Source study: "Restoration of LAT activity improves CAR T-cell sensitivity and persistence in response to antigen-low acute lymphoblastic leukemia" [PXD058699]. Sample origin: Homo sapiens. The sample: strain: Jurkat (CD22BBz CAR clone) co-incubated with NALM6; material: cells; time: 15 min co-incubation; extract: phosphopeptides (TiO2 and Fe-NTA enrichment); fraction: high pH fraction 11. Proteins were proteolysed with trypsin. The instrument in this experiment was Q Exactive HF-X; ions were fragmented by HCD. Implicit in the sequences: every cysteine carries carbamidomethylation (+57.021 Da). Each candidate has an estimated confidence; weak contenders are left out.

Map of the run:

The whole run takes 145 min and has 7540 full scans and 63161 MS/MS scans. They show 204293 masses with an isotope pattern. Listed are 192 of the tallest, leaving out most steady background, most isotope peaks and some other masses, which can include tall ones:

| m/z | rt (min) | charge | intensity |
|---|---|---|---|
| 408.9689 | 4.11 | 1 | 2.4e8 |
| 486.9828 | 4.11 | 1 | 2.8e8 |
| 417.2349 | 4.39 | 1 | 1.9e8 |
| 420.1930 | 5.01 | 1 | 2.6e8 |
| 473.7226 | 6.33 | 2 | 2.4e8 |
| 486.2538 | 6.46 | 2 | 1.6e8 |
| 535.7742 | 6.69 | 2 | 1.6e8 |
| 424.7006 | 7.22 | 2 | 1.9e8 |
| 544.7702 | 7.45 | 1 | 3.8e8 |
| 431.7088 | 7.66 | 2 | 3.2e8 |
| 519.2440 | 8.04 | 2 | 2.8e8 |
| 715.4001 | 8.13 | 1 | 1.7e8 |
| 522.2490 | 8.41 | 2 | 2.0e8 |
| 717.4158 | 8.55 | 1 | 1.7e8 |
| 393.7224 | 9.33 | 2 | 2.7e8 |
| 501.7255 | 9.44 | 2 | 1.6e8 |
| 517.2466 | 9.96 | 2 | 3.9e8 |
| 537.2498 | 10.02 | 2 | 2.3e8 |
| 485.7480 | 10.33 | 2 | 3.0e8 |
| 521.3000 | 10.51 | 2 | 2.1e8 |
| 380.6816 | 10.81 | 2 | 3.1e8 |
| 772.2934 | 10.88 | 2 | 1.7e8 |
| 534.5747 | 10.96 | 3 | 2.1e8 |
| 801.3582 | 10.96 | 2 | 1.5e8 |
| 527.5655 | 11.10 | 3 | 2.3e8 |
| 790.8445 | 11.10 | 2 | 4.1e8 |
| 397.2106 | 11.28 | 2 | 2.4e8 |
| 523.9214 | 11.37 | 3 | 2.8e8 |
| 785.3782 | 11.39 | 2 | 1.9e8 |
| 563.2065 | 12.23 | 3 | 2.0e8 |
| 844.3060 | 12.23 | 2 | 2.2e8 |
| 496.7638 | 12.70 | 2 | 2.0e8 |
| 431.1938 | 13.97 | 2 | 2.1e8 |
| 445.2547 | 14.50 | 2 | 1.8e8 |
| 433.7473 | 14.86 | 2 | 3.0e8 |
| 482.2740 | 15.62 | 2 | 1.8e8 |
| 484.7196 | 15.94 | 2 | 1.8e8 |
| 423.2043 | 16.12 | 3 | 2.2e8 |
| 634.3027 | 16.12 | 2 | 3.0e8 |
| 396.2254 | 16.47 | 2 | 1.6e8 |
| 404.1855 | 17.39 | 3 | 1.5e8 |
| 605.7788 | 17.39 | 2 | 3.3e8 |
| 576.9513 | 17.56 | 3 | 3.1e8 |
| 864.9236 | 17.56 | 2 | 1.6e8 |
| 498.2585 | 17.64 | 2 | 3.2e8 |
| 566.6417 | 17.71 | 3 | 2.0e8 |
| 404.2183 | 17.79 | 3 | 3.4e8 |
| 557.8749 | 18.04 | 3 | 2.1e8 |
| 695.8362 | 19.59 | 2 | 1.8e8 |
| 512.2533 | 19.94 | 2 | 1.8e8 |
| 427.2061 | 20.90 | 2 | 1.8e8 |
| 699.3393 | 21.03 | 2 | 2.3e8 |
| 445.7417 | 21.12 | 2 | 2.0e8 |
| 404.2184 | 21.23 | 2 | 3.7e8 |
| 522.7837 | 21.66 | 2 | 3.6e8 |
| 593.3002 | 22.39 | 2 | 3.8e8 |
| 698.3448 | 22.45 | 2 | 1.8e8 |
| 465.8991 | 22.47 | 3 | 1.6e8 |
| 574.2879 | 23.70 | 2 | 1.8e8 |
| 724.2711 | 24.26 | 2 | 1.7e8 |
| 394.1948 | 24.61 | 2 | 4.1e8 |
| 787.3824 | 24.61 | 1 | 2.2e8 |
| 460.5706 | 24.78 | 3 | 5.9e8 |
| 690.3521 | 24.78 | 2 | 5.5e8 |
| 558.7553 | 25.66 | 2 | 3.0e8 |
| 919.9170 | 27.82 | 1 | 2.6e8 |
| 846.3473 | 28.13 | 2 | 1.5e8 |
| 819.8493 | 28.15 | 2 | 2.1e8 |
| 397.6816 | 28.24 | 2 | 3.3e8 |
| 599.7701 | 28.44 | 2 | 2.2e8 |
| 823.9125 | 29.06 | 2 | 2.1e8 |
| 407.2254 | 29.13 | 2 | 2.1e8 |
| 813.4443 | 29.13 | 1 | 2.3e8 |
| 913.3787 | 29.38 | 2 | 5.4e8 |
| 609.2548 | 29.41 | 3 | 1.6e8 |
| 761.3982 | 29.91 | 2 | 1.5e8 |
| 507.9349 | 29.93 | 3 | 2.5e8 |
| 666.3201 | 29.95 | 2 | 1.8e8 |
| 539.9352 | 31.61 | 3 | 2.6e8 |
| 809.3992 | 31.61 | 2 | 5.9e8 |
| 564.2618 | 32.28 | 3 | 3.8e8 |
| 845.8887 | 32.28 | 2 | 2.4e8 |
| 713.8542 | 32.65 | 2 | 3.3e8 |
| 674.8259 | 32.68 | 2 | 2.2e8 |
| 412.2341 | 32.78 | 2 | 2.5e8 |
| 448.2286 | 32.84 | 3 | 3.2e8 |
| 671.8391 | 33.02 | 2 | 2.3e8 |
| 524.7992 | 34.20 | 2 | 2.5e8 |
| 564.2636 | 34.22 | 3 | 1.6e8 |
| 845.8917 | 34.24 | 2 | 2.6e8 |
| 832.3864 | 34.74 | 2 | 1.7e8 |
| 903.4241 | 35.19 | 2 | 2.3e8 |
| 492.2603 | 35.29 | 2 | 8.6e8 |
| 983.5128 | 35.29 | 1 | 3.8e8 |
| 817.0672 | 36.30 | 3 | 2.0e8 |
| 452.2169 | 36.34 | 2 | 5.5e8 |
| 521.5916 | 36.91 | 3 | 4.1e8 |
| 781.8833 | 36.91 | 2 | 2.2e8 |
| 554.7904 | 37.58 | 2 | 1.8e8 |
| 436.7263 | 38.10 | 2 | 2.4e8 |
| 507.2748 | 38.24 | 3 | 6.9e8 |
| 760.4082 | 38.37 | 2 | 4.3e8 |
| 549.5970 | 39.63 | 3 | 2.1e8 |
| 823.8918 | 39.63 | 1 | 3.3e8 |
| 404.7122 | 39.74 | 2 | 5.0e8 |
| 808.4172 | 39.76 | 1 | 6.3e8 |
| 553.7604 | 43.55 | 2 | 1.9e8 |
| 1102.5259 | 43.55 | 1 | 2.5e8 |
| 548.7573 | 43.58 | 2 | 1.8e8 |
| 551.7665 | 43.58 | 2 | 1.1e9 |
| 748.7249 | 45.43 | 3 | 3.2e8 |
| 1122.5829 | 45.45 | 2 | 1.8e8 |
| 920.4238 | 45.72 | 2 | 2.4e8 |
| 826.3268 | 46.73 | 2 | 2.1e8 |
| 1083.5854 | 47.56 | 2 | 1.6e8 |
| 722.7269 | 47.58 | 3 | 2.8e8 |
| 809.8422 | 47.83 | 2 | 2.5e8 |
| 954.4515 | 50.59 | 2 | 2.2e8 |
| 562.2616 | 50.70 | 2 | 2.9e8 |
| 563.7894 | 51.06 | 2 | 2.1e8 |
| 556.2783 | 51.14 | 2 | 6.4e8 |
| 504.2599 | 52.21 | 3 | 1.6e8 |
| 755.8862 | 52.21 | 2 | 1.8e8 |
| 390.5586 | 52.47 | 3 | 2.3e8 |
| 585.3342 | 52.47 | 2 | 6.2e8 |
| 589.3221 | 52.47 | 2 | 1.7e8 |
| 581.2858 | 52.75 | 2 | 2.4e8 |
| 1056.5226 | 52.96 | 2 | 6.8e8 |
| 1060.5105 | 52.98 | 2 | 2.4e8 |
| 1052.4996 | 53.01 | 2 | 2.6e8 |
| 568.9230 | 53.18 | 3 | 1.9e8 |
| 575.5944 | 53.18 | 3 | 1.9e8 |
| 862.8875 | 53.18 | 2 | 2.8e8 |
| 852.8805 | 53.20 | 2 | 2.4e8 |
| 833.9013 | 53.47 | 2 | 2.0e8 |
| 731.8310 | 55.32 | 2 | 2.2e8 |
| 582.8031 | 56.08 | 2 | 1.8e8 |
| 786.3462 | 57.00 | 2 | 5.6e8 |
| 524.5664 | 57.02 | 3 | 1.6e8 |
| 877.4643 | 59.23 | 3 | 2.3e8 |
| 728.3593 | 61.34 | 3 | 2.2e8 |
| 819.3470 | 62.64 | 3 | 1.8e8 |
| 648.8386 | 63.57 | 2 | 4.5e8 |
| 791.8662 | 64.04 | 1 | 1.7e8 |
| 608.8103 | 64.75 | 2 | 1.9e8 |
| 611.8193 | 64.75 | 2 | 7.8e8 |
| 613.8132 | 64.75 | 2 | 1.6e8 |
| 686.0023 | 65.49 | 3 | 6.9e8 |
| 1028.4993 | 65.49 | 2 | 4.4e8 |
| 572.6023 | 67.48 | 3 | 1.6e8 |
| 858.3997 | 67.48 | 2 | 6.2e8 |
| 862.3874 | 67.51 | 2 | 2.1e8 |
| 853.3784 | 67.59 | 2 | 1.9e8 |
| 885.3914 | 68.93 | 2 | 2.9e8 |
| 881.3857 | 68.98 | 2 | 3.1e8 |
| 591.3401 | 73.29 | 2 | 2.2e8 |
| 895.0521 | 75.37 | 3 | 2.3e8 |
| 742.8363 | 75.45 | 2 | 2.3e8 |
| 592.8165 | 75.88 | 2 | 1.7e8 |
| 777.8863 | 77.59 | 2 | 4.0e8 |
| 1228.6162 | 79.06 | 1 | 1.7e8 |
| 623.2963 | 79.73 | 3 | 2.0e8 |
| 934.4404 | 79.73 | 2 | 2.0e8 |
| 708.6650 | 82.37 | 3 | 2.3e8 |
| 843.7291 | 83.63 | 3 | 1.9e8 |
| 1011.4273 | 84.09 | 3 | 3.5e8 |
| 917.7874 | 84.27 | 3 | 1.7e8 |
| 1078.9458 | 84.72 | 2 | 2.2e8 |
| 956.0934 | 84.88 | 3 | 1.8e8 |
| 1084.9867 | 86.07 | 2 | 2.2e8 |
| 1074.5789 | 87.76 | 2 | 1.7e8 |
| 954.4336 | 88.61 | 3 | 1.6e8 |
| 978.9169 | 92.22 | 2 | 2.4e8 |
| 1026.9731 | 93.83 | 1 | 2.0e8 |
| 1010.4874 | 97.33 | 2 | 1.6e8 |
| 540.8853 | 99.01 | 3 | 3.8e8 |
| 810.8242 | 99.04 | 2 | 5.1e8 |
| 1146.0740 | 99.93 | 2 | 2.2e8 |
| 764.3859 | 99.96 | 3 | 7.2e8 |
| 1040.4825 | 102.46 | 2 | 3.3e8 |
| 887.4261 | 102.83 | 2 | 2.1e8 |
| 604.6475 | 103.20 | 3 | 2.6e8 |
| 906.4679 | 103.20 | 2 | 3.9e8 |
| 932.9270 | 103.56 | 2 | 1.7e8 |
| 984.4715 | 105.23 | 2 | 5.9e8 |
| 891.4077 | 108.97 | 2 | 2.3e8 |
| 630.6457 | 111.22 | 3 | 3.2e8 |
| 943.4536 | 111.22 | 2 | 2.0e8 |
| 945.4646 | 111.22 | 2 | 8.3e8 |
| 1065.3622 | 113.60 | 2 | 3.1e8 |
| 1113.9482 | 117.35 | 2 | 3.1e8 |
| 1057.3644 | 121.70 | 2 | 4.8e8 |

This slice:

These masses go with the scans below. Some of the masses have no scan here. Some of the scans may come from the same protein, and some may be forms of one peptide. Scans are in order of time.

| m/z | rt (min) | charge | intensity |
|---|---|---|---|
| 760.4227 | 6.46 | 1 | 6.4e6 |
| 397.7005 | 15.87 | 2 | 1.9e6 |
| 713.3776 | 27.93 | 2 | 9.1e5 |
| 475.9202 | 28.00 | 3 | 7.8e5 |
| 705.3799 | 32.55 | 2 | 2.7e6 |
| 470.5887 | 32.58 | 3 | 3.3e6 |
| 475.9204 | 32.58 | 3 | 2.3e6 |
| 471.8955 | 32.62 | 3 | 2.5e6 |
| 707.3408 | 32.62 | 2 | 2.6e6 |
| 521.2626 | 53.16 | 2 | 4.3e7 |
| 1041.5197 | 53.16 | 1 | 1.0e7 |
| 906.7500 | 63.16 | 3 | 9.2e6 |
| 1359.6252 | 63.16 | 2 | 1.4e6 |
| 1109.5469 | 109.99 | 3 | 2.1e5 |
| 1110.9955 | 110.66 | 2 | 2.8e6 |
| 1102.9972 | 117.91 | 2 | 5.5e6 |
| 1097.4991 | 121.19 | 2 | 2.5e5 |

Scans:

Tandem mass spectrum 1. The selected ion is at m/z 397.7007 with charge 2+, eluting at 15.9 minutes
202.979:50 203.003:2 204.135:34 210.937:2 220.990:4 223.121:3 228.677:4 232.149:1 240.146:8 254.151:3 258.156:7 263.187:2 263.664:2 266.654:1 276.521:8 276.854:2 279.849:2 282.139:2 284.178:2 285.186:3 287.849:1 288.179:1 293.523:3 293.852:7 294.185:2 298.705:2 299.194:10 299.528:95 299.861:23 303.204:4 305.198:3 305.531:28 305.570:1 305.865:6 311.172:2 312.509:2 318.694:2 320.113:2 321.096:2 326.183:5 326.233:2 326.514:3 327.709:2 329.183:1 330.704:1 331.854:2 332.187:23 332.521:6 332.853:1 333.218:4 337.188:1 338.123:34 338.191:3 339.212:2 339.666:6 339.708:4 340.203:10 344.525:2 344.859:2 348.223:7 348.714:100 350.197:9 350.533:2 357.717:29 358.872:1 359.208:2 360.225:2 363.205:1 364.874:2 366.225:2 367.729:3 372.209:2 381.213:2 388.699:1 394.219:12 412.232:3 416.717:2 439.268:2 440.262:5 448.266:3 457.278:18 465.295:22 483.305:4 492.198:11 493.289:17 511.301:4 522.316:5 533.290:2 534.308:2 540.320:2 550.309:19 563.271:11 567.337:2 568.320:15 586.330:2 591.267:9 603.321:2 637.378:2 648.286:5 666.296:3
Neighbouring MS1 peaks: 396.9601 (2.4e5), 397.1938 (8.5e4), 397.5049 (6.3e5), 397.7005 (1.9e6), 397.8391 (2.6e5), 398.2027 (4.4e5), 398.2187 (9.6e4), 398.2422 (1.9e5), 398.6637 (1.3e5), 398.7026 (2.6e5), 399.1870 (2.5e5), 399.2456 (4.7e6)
Proposed sequence: RT(ph)PGVGK
Conf.: confident, 99%
Source protein: Microtubule-associated protein 1A (MAP1A, P78559)
Peak annotations:
* 204.135 = y2
* 240.146 = b2-H3PO4
* 254.151 = internal-PGV
* 303.204 = y3
* 311.172 = internal-PGVG
* 320.113 = b2-H2O
* 321.096 = b2-NH3
* 338.123 = b2
* 348.714 = precursor-H3PO4++
* 360.225 = y4
* 388.699 = precursor-H2O++
* 394.219 = b4-H3PO4
* 457.278 = y5
* 492.198 = b4
* 493.289 = b5-H3PO4
* 540.320 = y6-H3PO4
* 550.309 = b6-H3PO4
* 563.271 = a5
* 591.267 = b5
* 648.286 = b6

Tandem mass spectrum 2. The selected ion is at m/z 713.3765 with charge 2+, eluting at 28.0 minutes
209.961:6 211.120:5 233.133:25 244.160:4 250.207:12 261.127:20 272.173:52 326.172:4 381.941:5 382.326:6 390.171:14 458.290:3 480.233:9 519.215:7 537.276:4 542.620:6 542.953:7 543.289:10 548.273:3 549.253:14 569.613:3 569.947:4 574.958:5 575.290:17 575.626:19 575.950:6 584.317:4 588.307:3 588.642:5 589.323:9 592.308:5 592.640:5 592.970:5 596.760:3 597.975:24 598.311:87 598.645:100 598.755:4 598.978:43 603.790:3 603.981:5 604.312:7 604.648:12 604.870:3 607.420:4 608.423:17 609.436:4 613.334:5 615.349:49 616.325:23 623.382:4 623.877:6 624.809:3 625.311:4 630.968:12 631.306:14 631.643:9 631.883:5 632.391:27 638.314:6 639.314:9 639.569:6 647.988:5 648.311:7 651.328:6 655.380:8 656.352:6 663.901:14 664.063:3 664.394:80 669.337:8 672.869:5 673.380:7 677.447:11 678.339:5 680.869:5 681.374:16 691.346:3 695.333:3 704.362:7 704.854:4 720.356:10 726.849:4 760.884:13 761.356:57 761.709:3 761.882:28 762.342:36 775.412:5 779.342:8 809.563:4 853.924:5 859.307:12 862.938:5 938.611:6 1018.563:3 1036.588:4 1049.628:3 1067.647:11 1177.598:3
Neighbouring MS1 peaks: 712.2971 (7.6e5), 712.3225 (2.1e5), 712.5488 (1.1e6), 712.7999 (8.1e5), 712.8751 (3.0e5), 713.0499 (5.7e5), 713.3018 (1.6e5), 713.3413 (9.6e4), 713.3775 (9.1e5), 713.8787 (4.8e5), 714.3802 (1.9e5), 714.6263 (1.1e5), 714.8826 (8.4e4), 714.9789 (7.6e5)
Proposed sequence: M(ox)LEEK(+4)S(ph)PEK(+4)VK(+4)
Conf.: confident, 99%
Source protein: Microtubule-associated protein 1A (MAP1A, P78559)
Peak annotations:
* 233.133 = a2
* 250.207 = y2
* 261.127 = b2
* 326.172 = b5++
* 382.326 = y3
* 390.171 = b3
* 458.290 = internal-PEK(+4)V
* 519.215 = b4
* 589.323 = b10-H3PO4++
* 608.423 = y5
* 638.314 = b10++
* 651.328 = b5
* 664.394 = precursor-H3PO4++
* 677.447 = y6-H3PO4
* 681.374 = precursor-CH4SO++
* 704.362 = precursor-H2O++
* 704.854 = precursor-NH3++
* 720.356 = b6-H3PO4
* 775.412 = y6
* 809.563 = y7-H3PO4
* 938.611 = y8-H3PO4
* 1018.563 = y8-H2O
* 1036.588 = y8
* 1067.647 = y9-H3PO4

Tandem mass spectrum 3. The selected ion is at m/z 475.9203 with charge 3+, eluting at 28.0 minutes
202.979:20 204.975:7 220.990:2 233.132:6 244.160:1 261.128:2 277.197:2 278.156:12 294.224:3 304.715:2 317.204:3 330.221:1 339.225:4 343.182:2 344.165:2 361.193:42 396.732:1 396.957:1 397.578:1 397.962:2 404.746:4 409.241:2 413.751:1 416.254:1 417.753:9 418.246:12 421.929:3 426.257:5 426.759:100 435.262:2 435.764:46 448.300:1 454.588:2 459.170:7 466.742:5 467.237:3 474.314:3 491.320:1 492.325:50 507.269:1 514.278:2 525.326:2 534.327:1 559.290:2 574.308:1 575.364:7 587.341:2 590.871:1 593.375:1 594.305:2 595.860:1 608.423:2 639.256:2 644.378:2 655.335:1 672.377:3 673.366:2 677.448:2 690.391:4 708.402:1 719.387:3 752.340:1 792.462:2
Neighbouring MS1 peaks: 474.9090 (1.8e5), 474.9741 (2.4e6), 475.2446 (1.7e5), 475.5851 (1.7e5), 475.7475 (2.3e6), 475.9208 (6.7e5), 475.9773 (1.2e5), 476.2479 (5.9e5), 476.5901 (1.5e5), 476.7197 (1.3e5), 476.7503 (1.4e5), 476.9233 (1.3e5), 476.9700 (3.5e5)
Proposed sequence: M(ox)LEEK(+4)S(ph)PEK(+4)VK(+4)
Conf.: leaning, 65%
Other contenders: other - doubtful, 35%
Source protein: Microtubule-associated protein 1A (MAP1A, P78559), if the peptide is right
Peak annotations:
* 233.132 = a2
* 261.128 = b2
* 304.715 = y5++
* 339.225 = y6-H3PO4++
* 454.588 = precursor-CH4SO+++
* 534.327 = y9-H3PO4++
* 574.308 = y9-H2O++
* 590.871 = y10-H3PO4++
* 608.423 = y5
* 677.448 = y6-H3PO4

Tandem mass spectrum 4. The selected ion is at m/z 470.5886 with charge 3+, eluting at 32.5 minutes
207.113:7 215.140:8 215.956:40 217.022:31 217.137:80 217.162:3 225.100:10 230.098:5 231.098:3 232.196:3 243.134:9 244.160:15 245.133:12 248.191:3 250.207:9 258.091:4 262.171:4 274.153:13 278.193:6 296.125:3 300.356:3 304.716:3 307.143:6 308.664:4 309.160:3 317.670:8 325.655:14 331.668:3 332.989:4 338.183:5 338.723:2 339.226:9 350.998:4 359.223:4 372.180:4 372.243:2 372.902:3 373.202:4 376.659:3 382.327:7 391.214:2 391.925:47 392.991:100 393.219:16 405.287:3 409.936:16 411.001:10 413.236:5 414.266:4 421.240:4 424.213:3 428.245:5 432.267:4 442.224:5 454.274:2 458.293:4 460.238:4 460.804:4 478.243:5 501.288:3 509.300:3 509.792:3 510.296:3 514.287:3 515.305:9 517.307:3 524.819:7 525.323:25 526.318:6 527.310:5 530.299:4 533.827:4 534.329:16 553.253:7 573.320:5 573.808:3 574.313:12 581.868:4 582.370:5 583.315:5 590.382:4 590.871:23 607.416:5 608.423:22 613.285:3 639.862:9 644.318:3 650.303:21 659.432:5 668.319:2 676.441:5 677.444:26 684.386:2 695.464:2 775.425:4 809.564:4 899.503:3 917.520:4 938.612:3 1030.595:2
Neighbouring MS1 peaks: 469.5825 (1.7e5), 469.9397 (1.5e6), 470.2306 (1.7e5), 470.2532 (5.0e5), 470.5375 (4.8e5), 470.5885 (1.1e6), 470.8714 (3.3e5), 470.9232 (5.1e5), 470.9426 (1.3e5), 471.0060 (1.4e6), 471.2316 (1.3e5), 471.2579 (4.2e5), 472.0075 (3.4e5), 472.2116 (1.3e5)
Against scan 2, the neutral mass is about 15.99 Da lighter. The peaks in common include scan 2's y2, y3, y5 and y6. Moved by the same mass: scan 2's b2 to 245.133.
Proposed sequence: MLEEK(+4)S(ph)PEK(+4)VK(+4)
Conf.: confident, 99%
Source protein: Microtubule-associated protein 1A (MAP1A, P78559)
Peak annotations:
* 217.137 = a2
* 232.196 = y2-H2O
* 245.133 = b2
* 250.207 = y2
* 304.716 = y5++
* 339.226 = y6-H3PO4++
* 359.223 = internal-PEK(+4)
* 372.180 = internal-LEE
* 373.202 = internal-EEK(+4)-H2O
* 382.327 = y3
* 391.214 = internal-EEK(+4)
* 405.287 = y7-H3PO4++
* 454.274 = y7++
* 458.293 = internal-PEK(+4)V
* 509.792 = y8-H2O++
* 510.296 = y8-H2O++ M+1
* 534.329 = y9-H3PO4++
* 574.313 = y9-H2O++
* 583.315 = y9++
* 590.871 = y10-H3PO4++
* 608.423 = y5
* 639.862 = y10++
* 677.444 = y6-H3PO4
* 775.425 = y6
* 809.564 = y7-H3PO4
* 938.612 = y8-H3PO4

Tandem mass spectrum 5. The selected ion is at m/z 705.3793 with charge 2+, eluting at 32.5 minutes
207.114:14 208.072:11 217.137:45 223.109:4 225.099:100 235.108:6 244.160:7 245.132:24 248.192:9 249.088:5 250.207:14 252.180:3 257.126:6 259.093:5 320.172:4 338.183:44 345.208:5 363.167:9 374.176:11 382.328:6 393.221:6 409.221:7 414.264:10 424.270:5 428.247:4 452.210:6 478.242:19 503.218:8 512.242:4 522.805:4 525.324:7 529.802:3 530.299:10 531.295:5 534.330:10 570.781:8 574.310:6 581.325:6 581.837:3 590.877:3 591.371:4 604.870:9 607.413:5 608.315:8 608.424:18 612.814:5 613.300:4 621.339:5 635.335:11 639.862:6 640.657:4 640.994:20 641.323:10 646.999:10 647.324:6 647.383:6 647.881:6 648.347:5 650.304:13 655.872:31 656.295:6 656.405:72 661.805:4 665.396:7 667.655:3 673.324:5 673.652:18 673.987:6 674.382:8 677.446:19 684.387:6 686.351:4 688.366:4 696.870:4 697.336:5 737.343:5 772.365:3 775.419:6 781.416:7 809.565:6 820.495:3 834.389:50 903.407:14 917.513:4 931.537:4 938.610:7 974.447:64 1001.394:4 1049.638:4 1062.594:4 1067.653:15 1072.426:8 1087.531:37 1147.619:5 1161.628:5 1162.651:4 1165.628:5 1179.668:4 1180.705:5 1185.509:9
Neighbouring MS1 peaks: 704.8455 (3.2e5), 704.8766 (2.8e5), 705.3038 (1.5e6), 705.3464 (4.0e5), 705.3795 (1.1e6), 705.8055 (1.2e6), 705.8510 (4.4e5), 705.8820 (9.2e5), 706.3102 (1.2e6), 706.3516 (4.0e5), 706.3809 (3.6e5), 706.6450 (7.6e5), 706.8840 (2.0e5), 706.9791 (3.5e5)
Same neutral mass as scan 4, in a different charge state and at about the same time. Recurring here: scan 4's b2, y2, y3, y5, y6 and y10++.
Proposed sequence: MLEEK(+4)S(ph)PEK(+4)VK(+4)
Conf.: confident, 99%
Source protein: Microtubule-associated protein 1A (MAP1A, P78559)
Peak annotations:
* 217.137 = a2
* 245.132 = b2
* 250.207 = y2
* 374.176 = b3
* 382.328 = y3
* 503.218 = b4
* 534.330 = y9-H3PO4++
* 574.310 = y9-H2O++
* 581.325 = b10-H3PO4++
* 590.877 = y10-H3PO4++
* 608.424 = y5
* 635.335 = b5
* 639.862 = y10++
* 677.446 = y6-H3PO4
* 696.870 = precursor-NH3++
* 775.419 = y6
* 809.565 = y7-H3PO4
* 938.610 = y8-H3PO4
* 1067.653 = y9-H3PO4
* 1147.619 = y9-H2O
* 1165.628 = y9

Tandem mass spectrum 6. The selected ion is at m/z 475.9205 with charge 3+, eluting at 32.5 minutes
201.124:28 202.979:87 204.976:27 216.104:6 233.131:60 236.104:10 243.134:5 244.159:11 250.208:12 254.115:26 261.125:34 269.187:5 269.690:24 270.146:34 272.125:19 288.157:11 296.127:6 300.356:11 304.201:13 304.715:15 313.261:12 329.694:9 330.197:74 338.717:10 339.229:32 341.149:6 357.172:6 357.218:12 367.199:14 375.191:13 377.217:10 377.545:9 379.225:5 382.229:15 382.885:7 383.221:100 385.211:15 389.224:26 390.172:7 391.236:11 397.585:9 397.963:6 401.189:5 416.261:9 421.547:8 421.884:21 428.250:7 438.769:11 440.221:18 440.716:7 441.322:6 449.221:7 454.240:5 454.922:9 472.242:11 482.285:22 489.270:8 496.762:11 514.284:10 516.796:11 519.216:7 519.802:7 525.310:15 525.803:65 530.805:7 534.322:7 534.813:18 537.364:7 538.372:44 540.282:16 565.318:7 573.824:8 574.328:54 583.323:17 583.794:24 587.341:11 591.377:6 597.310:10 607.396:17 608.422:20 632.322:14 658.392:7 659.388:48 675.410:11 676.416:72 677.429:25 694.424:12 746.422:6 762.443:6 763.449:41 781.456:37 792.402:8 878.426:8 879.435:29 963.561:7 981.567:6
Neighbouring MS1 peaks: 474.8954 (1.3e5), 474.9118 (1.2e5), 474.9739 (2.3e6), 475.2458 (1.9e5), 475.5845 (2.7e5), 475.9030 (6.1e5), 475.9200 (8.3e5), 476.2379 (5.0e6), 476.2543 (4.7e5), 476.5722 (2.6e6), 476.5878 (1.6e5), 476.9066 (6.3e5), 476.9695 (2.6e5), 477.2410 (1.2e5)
Proposed sequence: M(ox)LEEK(+4)S(ph)PEK(+4)VK(+4)
Conf.: doubtful, 30%
Other contenders: other - leaning, 70%
Source protein: Microtubule-associated protein 1A (MAP1A, P78559), if the peptide is right
Peak annotations:
* 233.131 = a2
* 250.208 = y2
* 261.125 = b2
* 304.715 = y5++
* 339.229 = y6-H3PO4++
* 390.172 = b3
* 519.216 = b4
* 534.322 = y9-H3PO4++
* 583.323 = y9++
* 587.341 = b5-CH4SO
* 608.422 = y5

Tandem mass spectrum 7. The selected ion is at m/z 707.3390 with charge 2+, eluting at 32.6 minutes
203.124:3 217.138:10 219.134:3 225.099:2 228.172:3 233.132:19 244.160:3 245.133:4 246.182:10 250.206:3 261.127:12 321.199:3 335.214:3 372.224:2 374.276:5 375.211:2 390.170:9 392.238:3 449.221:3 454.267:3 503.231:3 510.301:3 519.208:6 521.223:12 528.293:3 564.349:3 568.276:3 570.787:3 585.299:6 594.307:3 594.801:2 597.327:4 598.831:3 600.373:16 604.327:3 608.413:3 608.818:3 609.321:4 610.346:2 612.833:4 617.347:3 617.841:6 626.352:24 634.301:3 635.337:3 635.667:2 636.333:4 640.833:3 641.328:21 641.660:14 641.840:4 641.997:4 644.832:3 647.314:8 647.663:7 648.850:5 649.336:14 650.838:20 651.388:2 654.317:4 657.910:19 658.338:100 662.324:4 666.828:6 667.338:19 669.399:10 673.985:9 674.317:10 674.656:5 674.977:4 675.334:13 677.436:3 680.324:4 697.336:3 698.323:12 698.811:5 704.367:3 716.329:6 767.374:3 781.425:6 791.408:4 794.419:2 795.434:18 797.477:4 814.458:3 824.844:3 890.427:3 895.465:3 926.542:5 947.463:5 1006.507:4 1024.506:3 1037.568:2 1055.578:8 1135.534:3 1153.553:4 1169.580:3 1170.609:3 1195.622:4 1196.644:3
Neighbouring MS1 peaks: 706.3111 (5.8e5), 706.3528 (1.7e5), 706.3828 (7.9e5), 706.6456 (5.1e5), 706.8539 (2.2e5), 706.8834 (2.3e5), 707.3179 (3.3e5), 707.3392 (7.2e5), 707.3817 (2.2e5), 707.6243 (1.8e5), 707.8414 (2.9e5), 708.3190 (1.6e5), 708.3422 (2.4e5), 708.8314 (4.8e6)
Relative to scan 2, this peptide measures about 12.07 Da lighter. Recurring here: that scan's b2, b3 and b4. Moved by the same mass: that scan's y8 to 1024.506.
Proposed sequence: M(ox)LEEKS(ph)PEKVK
Conf.: confident, 99%
Source protein: Microtubule-associated protein 1A (MAP1A, P78559)
Peak annotations:
* 228.172 = y2-H2O
* 233.132 = a2
* 246.182 = y2
* 261.127 = b2
* 374.276 = y3
* 390.170 = b3
* 454.267 = internal-PEKV
* 519.208 = b4
* 528.293 = y9-H3PO4++
* 568.276 = y9-H2O++
* 585.299 = b10-H3PO4++
* 600.373 = y5
* 647.314 = b5
* 669.399 = y6-H3PO4
* 716.329 = b6-H3PO4
* 767.374 = y6
* 895.465 = y7
* 1006.507 = y8-H2O
* 1024.506 = y8
* 1055.578 = y9-H3PO4
* 1135.534 = y9-H2O
* 1153.553 = y9
* 1169.580 = b10-H3PO4

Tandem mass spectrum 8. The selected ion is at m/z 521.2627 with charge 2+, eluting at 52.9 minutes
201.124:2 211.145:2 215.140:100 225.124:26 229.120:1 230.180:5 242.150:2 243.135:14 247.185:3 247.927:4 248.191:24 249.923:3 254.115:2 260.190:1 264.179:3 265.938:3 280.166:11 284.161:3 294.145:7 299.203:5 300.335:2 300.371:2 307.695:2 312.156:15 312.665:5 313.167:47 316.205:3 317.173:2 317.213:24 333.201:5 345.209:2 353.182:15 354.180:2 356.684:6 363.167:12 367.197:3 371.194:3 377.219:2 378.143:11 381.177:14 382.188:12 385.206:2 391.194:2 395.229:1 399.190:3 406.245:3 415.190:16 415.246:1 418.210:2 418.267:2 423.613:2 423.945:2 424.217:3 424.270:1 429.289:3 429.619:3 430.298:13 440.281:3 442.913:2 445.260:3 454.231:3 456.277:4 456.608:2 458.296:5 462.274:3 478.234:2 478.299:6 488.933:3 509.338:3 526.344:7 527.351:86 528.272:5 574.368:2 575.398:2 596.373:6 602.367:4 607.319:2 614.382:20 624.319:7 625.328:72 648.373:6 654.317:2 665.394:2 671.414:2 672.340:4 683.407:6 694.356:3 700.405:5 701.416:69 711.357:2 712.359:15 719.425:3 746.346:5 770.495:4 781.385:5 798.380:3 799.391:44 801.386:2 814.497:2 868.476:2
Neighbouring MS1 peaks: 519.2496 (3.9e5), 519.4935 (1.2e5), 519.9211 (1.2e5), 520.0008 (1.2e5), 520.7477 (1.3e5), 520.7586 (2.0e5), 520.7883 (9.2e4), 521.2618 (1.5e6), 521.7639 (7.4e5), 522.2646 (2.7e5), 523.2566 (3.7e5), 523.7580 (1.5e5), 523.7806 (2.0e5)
Proposed sequence: ELSSPIS(ph)PK(+4)
Conf.: confident, 99%
Source protein: Microtubule-associated protein 1A (MAP1A, P78559)
Peak annotations:
* 201.124 = internal-LS
* 211.145 = internal-PI
* 215.140 = a2
* 225.124 = b2-H2O
* 230.180 = y2-H2O
* 243.135 = b2
* 248.191 = y2
* 264.179 = y5-H3PO4++
* 307.695 = y6-H3PO4++
* 312.156 = b3-H2O
* 313.167 = y5++
* 317.213 = y3-H3PO4
* 356.684 = y6++
* 378.143 = internal-PIS(ph)
* 391.194 = y7-H2O++
* 399.190 = b4-H2O
* 415.190 = y3
* 430.298 = y4-H3PO4
* 527.351 = y5-H3PO4
* 528.272 = y4
* 607.319 = y5-H2O
* 614.382 = y6-H3PO4
* 625.328 = y5
* 701.416 = y7-H3PO4
* 712.359 = y6
* 781.385 = y7-H2O
* 799.391 = y7
* 814.497 = y8-H3PO4

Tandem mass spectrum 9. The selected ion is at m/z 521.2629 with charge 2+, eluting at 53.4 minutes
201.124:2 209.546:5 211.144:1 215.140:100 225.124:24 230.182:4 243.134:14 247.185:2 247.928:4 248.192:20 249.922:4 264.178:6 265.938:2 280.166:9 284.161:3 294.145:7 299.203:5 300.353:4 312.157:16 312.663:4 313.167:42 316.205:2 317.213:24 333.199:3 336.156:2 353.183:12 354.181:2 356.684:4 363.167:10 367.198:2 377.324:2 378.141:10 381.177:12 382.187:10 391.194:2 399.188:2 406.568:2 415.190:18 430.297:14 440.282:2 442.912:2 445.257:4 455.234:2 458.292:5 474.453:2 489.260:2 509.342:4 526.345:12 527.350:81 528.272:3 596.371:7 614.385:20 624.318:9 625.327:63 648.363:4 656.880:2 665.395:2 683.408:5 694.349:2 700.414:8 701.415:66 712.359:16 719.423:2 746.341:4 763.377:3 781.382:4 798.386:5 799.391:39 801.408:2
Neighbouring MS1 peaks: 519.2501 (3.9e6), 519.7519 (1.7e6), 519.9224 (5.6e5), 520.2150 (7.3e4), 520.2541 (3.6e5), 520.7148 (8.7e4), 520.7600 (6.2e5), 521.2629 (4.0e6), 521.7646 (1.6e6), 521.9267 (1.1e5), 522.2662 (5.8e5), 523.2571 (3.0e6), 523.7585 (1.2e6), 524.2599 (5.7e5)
Same precursor as scan 8 and at about the same time. Shared peaks include scan 8's y2, y3, y4, y5, y5++, y6, y6++ and y7.
Proposed sequence: ELSSPIS(ph)PK(+4)
Conf.: confident, 99%
Source protein: Microtubule-associated protein 1A (MAP1A, P78559)
Peak annotations:
* 201.124 = internal-LS
* 211.144 = internal-PI
* 215.140 = a2
* 225.124 = b2-H2O
* 230.182 = y2-H2O
* 243.134 = b2
* 248.192 = y2
* 264.178 = y5-H3PO4++
* 312.157 = b3-H2O
* 313.167 = y5++
* 317.213 = y3-H3PO4
* 356.684 = y6++
* 378.141 = internal-PIS(ph)
* 391.194 = y7-H2O++
* 399.188 = b4-H2O
* 415.190 = y3
* 430.297 = y4-H3PO4
* 527.350 = y5-H3PO4
* 528.272 = y4
* 614.385 = y6-H3PO4
* 625.327 = y5
* 694.349 = y6-H2O
* 701.415 = y7-H3PO4
* 712.359 = y6
* 781.382 = y7-H2O
* 799.391 = y7

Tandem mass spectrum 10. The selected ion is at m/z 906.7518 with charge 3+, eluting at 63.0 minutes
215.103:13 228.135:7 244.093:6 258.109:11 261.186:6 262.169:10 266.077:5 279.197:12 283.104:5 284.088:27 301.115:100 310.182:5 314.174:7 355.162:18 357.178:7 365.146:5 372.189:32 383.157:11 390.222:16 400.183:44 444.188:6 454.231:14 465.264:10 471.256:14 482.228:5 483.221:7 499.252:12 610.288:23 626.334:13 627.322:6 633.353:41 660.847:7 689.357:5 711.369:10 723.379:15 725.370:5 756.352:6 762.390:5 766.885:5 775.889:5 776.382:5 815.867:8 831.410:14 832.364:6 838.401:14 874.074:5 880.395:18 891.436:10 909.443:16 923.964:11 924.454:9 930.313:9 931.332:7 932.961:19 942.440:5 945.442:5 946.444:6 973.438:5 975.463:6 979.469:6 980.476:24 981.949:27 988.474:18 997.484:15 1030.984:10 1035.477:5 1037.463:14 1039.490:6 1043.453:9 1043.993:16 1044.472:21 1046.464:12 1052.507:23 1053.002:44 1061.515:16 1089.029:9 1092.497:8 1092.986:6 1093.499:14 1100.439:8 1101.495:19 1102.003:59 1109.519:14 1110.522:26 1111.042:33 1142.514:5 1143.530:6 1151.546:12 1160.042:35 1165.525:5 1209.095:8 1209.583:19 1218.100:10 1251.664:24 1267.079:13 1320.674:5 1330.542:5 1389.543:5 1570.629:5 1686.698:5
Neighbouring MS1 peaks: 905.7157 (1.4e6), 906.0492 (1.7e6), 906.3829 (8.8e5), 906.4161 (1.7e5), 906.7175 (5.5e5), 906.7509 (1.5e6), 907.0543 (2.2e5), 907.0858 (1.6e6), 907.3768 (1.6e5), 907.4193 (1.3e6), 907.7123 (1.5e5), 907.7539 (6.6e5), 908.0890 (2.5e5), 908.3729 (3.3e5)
Proposed sequence: GQDVVQEWQETS(ph)PTR(+6)EEPAGEQK(+4)
Conf.: confident, 98%
Source protein: Microtubule-associated protein 1A (MAP1A, P78559)
Peak annotations:
* 215.103 = internal-DV
* 228.135 = internal-VQ
* 244.093 = internal-QD
* 258.109 = internal-QE
* 261.186 = y2-H2O
* 262.169 = y2-NH3
* 279.197 = y2
* 283.104 = b3-H2O
* 284.088 = b3-NH3
* 301.115 = b3
* 314.174 = internal-DVV
* 355.162 = internal-EPAG
* 357.178 = internal-VQE
* 372.189 = a4
* 383.157 = b4-NH3
* 400.183 = b4
* 444.188 = internal-QEW
* 465.264 = y4
* 471.256 = a5
* 482.228 = b5-NH3
* 483.221 = internal-PAGEQ
* 499.252 = b5
* 610.288 = b6-NH3
* 626.334 = y11++
* 633.353 = y6
* 660.847 = y12-H3PO4++
* 711.369 = y13-H3PO4++
* 756.352 = b7
* 762.390 = y7
* 775.889 = y14-H3PO4++
* 815.867 = y14-H2O++
* 880.395 = y15-NH3++
* 891.436 = y8
* 932.961 = y16-H3PO4++
* 942.440 = b8
* 973.438 = y16-NH3++
* 981.949 = y16++
* 997.484 = y17-H3PO4++
* 1037.463 = y17-H2O++
* 1043.453 = b17++
* 1046.464 = y17++
* 1061.515 = y18-H3PO4++
* 1101.495 = y18-H2O++
* 1111.042 = y19-H3PO4++
* 1160.042 = y19++
* 1209.583 = y20++
* 1218.100 = y21-H3PO4++
* 1251.664 = y11
* 1267.079 = y21++
* 1320.674 = y12-H3PO4

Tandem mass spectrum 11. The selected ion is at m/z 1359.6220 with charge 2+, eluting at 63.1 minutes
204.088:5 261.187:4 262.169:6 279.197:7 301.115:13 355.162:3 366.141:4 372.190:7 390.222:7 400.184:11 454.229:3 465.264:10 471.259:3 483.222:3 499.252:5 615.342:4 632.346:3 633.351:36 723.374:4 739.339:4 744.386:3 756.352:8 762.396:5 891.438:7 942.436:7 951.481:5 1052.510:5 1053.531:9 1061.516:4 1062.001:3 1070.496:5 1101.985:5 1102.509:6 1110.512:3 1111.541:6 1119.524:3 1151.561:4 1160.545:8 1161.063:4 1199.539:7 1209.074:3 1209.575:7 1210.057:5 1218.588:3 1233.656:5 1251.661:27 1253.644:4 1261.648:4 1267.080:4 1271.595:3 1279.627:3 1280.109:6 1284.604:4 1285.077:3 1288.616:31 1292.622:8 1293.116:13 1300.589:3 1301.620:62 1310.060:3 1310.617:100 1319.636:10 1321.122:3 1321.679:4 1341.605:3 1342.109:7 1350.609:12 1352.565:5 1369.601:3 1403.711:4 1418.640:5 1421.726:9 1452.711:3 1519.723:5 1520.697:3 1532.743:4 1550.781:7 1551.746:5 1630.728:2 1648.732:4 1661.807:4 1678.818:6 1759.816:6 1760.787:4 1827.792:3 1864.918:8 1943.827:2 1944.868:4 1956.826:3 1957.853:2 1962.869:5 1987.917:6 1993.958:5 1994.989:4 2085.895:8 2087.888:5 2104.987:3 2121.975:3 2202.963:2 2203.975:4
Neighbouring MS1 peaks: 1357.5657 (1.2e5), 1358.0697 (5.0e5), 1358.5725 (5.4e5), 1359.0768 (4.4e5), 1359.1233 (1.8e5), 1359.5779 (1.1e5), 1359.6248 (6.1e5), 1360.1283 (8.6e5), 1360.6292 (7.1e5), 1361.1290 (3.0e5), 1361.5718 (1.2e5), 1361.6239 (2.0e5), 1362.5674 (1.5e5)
Same neutral mass as scan 10, in a different charge state and at about the same time. Recurring here: that scan's y2, y4, y6, y7, y8, y11, y20++ and y21++.
Proposed sequence: GQDVVQEWQETS(ph)PTR(+6)EEPAGEQK(+4)
Conf.: confident, 98%
Source protein: Microtubule-associated protein 1A (MAP1A, P78559)
Peak annotations:
* 261.187 = y2-H2O
* 262.169 = y2-NH3
* 279.197 = y2
* 301.115 = b3
* 355.162 = internal-EPAG
* 372.190 = a4
* 390.222 = y3-H2O
* 400.184 = b4
* 465.264 = y4
* 471.259 = a5
* 483.222 = internal-PAGEQ
* 499.252 = b5
* 615.342 = y6-H2O
* 633.351 = y6
* 739.339 = b7-NH3
* 744.386 = y7-H2O
* 756.352 = b7
* 762.396 = y7
* 891.438 = y8
* 942.436 = b8
* 1061.516 = y18-H3PO4++
* 1070.496 = b9
* 1101.985 = y18-NH3++
* 1110.512 = y18++
* 1199.539 = b10
* 1209.575 = y20++
* 1233.656 = y11-H2O
* 1251.661 = y11
* 1267.080 = y21++
* 1300.589 = b11
* 1310.617 = precursor-H3PO4++
* 1350.609 = precursor-H2O++
* 1369.601 = b12-H3PO4
* 1418.640 = y12
* 1421.726 = y13-H3PO4
* 1519.723 = y13
* 1550.781 = y14-H3PO4
* 1630.728 = y14-H2O
* 1648.732 = y14
* 1678.818 = y15-H3PO4
* 1827.792 = b15
* 1864.918 = y16-H3PO4
* 1944.868 = y16-H2O
* 1956.826 = b16
* 1962.869 = y16
* 1987.917 = b17-H3PO4
* 1993.958 = y17-H3PO4
* 2085.895 = b17
* 2202.963 = y18-NH3
* 2203.975 = y18-NH3 M+1

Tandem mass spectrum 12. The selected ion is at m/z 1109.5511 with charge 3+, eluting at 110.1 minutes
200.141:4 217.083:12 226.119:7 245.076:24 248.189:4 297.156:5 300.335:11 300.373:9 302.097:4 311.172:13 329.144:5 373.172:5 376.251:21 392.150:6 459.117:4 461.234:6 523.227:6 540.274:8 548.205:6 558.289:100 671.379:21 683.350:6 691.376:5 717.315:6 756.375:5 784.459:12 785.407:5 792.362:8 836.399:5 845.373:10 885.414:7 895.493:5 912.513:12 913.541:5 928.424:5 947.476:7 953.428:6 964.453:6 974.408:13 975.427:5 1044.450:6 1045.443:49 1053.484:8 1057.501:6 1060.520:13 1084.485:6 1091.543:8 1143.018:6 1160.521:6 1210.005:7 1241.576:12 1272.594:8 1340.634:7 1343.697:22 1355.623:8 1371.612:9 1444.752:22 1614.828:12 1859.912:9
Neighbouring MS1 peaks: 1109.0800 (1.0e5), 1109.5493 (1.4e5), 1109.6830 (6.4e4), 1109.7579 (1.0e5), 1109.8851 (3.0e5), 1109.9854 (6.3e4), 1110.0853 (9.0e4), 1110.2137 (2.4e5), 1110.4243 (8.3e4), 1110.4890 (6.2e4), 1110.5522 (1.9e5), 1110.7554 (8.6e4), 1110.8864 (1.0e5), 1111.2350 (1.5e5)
Proposed sequence: PRS(ph)PQAQEAPVNIDEGLTGCTIQLLPAQDK
Conf.: fairly confident, 90%
Source protein: Microtubule-associated protein 1A (MAP1A, P78559)
Peak annotations:
* 217.083 = internal-DE-CO
* 226.119 = internal-PQ
* 245.076 = internal-DE
* 297.156 = internal-PQA
* 302.097 = internal-DEG
* 311.172 = internal-PVN
* 329.144 = internal-AQE
* 373.172 = y3-NH3
* 461.234 = y4
* 523.227 = b9++
* 540.274 = y5-H2O
* 558.289 = y5
* 671.379 = y6
* 717.315 = b6
* 784.459 = y7
* 792.362 = b14++
* 836.399 = b16-H3PO4++
* 845.373 = b7
* 895.493 = y8-NH3
* 912.513 = y8
* 947.476 = b9-H3PO4
* 974.408 = b8
* 1045.443 = b9
* 1143.018 = b21-NH3++
* 1241.576 = b11
* 1343.697 = y12
* 1355.623 = b12
* 1444.752 = y13
* 1614.828 = y15

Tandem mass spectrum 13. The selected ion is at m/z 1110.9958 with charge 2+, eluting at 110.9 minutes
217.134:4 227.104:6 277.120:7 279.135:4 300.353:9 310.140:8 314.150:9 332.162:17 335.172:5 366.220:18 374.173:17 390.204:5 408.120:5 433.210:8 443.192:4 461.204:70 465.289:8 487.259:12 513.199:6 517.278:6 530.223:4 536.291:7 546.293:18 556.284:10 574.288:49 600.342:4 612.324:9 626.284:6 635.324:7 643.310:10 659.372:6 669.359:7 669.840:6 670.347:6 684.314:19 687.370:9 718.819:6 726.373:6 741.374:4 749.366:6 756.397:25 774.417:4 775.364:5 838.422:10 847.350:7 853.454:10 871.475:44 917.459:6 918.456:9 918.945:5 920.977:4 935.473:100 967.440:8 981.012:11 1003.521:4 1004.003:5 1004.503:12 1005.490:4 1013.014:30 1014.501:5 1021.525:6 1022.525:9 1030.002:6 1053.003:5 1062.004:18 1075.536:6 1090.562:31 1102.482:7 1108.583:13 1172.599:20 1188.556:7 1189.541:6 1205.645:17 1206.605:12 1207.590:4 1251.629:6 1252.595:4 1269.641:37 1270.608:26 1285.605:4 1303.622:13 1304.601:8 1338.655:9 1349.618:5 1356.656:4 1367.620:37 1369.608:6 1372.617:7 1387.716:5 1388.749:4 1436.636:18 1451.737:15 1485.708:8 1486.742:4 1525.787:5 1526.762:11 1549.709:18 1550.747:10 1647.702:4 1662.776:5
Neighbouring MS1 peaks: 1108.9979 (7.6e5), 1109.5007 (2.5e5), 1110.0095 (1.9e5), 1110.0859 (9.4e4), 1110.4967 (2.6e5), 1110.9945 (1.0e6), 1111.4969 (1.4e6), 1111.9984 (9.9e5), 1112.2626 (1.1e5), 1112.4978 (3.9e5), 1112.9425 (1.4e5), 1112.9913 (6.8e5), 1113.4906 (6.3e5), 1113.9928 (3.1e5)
Proposed sequence: SPFEIIS(ph)PPAS(ph)PPEM(ox)VGQR(+6)
Conf.: confident, 99%
Source protein: Microtubule-associated protein 1A (MAP1A, P78559)
Peak annotations:
* 227.104 = internal-PE
* 277.120 = internal-FE
* 314.150 = b3-H2O
* 332.162 = b3
* 366.220 = y3
* 374.173 = internal-PFE
* 390.204 = internal-FEI
* 433.210 = a4
* 443.192 = b4-H2O
* 461.204 = b4
* 465.289 = y4
* 487.259 = internal-PFEI
* 546.293 = a5
* 556.284 = b5-H2O
* 574.288 = b5
* 600.342 = internal-PFEII
* 612.324 = y5
* 635.324 = y12-H3PO4++
* 669.359 = b6-H2O
* 684.314 = y12++
* 687.370 = b6
* 718.819 = y13-H3PO4++
* 741.374 = y6
* 756.397 = b7-H3PO4
* 775.364 = y14-H3PO4++
* 838.422 = y7
* 853.454 = b8-H3PO4
* 871.475 = y8-CH4SO
* 917.459 = y8-H2O
* 918.456 = y8-NH3
* 935.473 = y8
* 1004.503 = y9-H3PO4
* 1062.004 = precursor-H3PO4++
* 1075.536 = y10-H3PO4
* 1102.482 = y9
* 1269.641 = y12-H3PO4
* 1303.622 = y12-CH4SO
* 1349.618 = y12-H2O
* 1367.620 = y12
* 1436.636 = y13-H3PO4
* 1549.709 = y14-H3PO4
* 1647.702 = y14

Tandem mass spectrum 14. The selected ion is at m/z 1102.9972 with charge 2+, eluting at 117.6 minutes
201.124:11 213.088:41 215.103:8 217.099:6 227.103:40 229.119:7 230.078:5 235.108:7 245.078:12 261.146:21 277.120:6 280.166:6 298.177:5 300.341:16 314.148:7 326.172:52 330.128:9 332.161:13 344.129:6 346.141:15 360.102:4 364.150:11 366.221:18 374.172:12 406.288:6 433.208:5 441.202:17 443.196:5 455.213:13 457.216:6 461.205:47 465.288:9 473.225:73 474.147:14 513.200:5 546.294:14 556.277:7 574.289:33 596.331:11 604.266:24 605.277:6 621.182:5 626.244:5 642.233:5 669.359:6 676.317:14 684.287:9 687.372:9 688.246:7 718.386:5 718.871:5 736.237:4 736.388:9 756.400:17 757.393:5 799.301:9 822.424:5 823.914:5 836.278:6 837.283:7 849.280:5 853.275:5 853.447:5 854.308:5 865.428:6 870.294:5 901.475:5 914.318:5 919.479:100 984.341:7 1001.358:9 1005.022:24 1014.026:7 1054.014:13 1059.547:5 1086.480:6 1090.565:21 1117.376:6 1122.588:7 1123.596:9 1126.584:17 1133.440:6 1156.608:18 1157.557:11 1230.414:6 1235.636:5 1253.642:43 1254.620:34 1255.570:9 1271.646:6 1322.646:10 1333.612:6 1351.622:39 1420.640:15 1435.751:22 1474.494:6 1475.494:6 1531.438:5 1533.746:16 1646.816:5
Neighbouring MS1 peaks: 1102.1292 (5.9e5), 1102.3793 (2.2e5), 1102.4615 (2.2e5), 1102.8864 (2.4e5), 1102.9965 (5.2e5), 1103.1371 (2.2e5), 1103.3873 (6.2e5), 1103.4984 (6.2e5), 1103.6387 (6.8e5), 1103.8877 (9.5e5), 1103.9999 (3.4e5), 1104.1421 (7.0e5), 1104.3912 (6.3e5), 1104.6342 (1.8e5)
Relative to scan 13, the neutral mass is about 16.00 Da lighter. The peaks in common include that scan's b3, b4, b5, b6, y3 and y4. Shifted by that mass: that scan's y5 to 596.331, y7 to 822.424, y8 to 919.479, y9 to 1086.480, y12 to 1351.622.
Proposed sequence: SPFEIIS(ph)PPAS(ph)PPEMVGQR(+6)
Conf.: confident, 99%
Source protein: Microtubule-associated protein 1A (MAP1A, P78559)
Peak annotations:
* 314.148 = b3-H2O
* 332.161 = b3
* 366.221 = y3
* 374.172 = internal-PFE
* 433.208 = a4
* 443.196 = b4-H2O
* 457.216 = internal-PEMV
* 461.205 = b4
* 465.288 = y4
* 546.294 = a5
* 556.277 = b5-H2O
* 574.289 = b5
* 596.331 = y5
* 669.359 = b6-H2O
* 676.317 = y12++
* 687.372 = b6
* 756.400 = b7-H3PO4
* 822.424 = y7
* 823.914 = y15-H3PO4++
* 853.447 = b8-H3PO4
* 901.475 = y8-H2O
* 919.479 = y8
* 1054.014 = precursor-H3PO4++
* 1059.547 = y10-H3PO4
* 1086.480 = y9
* 1253.642 = y12-H3PO4
* 1333.612 = y12-H2O
* 1351.622 = y12
* 1420.640 = y13-H3PO4
* 1533.746 = y14-H3PO4
* 1646.816 = y15-H3PO4

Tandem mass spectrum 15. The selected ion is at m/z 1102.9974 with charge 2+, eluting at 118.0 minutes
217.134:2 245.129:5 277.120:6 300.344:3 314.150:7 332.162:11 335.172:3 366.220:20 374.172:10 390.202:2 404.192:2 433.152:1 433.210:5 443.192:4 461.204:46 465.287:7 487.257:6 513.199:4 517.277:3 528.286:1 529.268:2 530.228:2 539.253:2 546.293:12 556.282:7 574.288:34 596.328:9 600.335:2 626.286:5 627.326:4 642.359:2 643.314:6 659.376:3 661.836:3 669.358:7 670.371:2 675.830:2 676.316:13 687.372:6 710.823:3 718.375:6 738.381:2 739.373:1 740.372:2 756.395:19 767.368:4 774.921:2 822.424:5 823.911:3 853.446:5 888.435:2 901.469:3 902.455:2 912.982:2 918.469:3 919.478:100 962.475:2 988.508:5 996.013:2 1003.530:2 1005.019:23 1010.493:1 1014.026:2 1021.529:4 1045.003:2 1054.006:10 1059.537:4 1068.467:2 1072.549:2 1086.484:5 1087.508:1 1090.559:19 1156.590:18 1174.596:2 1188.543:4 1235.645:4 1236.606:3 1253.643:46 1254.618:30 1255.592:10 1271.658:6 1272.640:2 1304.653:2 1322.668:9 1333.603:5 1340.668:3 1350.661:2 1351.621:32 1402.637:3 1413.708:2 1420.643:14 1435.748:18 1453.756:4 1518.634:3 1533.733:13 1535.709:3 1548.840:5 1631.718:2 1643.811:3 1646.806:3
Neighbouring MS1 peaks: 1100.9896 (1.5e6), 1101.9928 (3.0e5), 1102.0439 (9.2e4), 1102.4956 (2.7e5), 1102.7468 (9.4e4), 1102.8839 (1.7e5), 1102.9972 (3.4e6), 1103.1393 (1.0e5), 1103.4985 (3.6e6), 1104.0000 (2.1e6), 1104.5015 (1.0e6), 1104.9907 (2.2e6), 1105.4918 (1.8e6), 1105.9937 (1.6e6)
Same precursor as scan 14 and at about the same time. The peaks in common include that scan's y3, y4, y5, y7, y8, y9, y12 and y12++.
Proposed sequence: SPFEIIS(ph)PPAS(ph)PPEMVGQR(+6)
Conf.: confident, 99%
Source protein: Microtubule-associated protein 1A (MAP1A, P78559)
Peak annotations:
* 217.134 = internal-PF-CO
* 245.129 = internal-PF
* 277.120 = internal-FE
* 314.150 = b3-H2O
* 332.162 = b3
* 366.220 = y3
* 374.172 = internal-PFE
* 390.202 = internal-FEI
* 433.152 = internal-S(ph)PPA
* 433.210 = a4
* 443.192 = b4-H2O
* 461.204 = b4
* 465.287 = y4
* 487.257 = internal-PFEI
* 546.293 = a5
* 556.282 = b5-H2O
* 574.288 = b5
* 596.328 = y5
* 627.326 = y12-H3PO4++
* 659.376 = a6
* 669.358 = b6-H2O
* 676.316 = y12++
* 687.372 = b6
* 710.823 = y13-H3PO4++
* 756.395 = b7-H3PO4
* 767.368 = y14-H3PO4++
* 822.424 = y7
* 823.911 = y15-H3PO4++
* 853.446 = b8-H3PO4
* 888.435 = y16-H3PO4++
* 901.469 = y8-H2O
* 902.455 = y8-NH3
* 919.478 = y8
* 988.508 = y9-H3PO4
* 1010.493 = y18-H3PO4++
* 1021.529 = b10-H3PO4
* 1054.006 = precursor-H3PO4++
* 1059.537 = y10-H3PO4
* 1068.467 = y9-H2O
* 1086.484 = y9
* 1156.590 = y11-H3PO4
* 1188.543 = b11-H3PO4
* 1253.643 = y12-H3PO4
* 1333.603 = y12-H2O
* 1351.621 = y12
* 1420.643 = y13-H3PO4
* 1533.733 = y14-H3PO4
* 1631.718 = y14
* 1646.806 = y15-H3PO4

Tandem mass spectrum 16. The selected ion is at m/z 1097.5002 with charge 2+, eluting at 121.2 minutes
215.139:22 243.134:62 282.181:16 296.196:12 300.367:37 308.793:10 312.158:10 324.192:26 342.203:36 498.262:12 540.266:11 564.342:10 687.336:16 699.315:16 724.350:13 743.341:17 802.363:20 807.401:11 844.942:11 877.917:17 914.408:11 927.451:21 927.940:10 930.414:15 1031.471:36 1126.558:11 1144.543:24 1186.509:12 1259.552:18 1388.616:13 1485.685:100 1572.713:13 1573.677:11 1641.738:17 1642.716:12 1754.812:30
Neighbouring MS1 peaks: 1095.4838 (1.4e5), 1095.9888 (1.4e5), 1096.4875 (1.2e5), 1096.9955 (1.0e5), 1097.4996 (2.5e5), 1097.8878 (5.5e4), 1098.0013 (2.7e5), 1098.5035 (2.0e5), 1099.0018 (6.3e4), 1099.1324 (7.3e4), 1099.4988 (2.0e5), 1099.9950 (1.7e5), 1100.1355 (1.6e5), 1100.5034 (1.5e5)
Proposed sequence: ELVLS(ph)SPEDLTQDFEEMK(+4)
Conf.: leaning, 80%
Other contenders: ELVLSS(ph)PEDLTQDFEEMK(+4) - doubtful, 20%
The peaks do not settle the modification site.
Source protein: Microtubule-associated protein 1A (MAP1A, P78559)
Peak annotations for the first candidate:
* 215.139 = a2
* 243.134 = b2
* 282.181 = y2
* 324.192 = b3-H2O
* 342.203 = b3
* 540.266 = y4
* 687.336 = y5
* 743.341 = y12++
* 802.363 = y6
* 877.917 = y15-H3PO4++
* 927.451 = y16-H3PO4++
* 930.414 = y7
* 1031.471 = y8
* 1126.558 = y9-H2O
* 1144.543 = y9
* 1388.616 = y11
* 1485.685 = y12
* 1572.713 = y13
* 1641.738 = y14-H3PO4
* 1754.812 = y15-H3PO4

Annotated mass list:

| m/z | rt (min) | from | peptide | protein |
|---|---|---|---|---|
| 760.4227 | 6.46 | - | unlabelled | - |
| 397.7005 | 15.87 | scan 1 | RT(ph)PGVGK | MAP1A |
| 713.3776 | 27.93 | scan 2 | M(ox)LEEK(+4)S(ph)PEK(+4)VK(+4) | MAP1A |
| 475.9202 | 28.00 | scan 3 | M(ox)LEEK(+4)S(ph)PEK(+4)VK(+4) (uncertain) | MAP1A, if the peptide is right |
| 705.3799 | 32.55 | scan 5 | MLEEK(+4)S(ph)PEK(+4)VK(+4) | MAP1A |
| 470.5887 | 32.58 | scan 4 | MLEEK(+4)S(ph)PEK(+4)VK(+4) | MAP1A |
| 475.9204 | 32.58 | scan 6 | M(ox)LEEK(+4)S(ph)PEK(+4)VK(+4) (only a guess) | MAP1A, if the peptide is right |
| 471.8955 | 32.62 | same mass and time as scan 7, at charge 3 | M(ox)LEEKS(ph)PEKVK | MAP1A |
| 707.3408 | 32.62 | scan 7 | M(ox)LEEKS(ph)PEKVK | MAP1A |
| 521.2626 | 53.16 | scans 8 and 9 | ELSSPIS(ph)PK(+4) | MAP1A |
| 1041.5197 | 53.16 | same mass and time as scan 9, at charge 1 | ELSSPIS(ph)PK(+4) | MAP1A |
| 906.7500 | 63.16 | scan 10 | GQDVVQEWQETS(ph)PTR(+6)EEPAGEQK(+4) | MAP1A |
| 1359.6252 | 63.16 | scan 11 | GQDVVQEWQETS(ph)PTR(+6)EEPAGEQK(+4) | MAP1A |
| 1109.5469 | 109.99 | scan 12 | PRS(ph)PQAQEAPVNIDEGLTGCTIQLLPAQDK | MAP1A |
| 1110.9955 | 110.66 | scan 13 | SPFEIIS(ph)PPAS(ph)PPEM(ox)VGQR(+6) | MAP1A |
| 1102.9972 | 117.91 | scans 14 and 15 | SPFEIIS(ph)PPAS(ph)PPEMVGQR(+6) | MAP1A |
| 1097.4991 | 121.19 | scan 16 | ELVLS(ph)SPEDLTQDFEEMK(+4) (site uncertain) | MAP1A |

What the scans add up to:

- Scans 1, 2, 4, 5, 7, 8, 9, 10, 11, 12, 13, 14, 15 and 16: 7 peptides of Microtubule-associated protein 1A (MAP1A, P78559). These scans cover residues 522-539, 1035-1041, 1067-1096, 1595-1605, 1643-1665, 1791-1809 and 2016-2024 of its 2803 residues. Scans 3 and 6 may belong here too.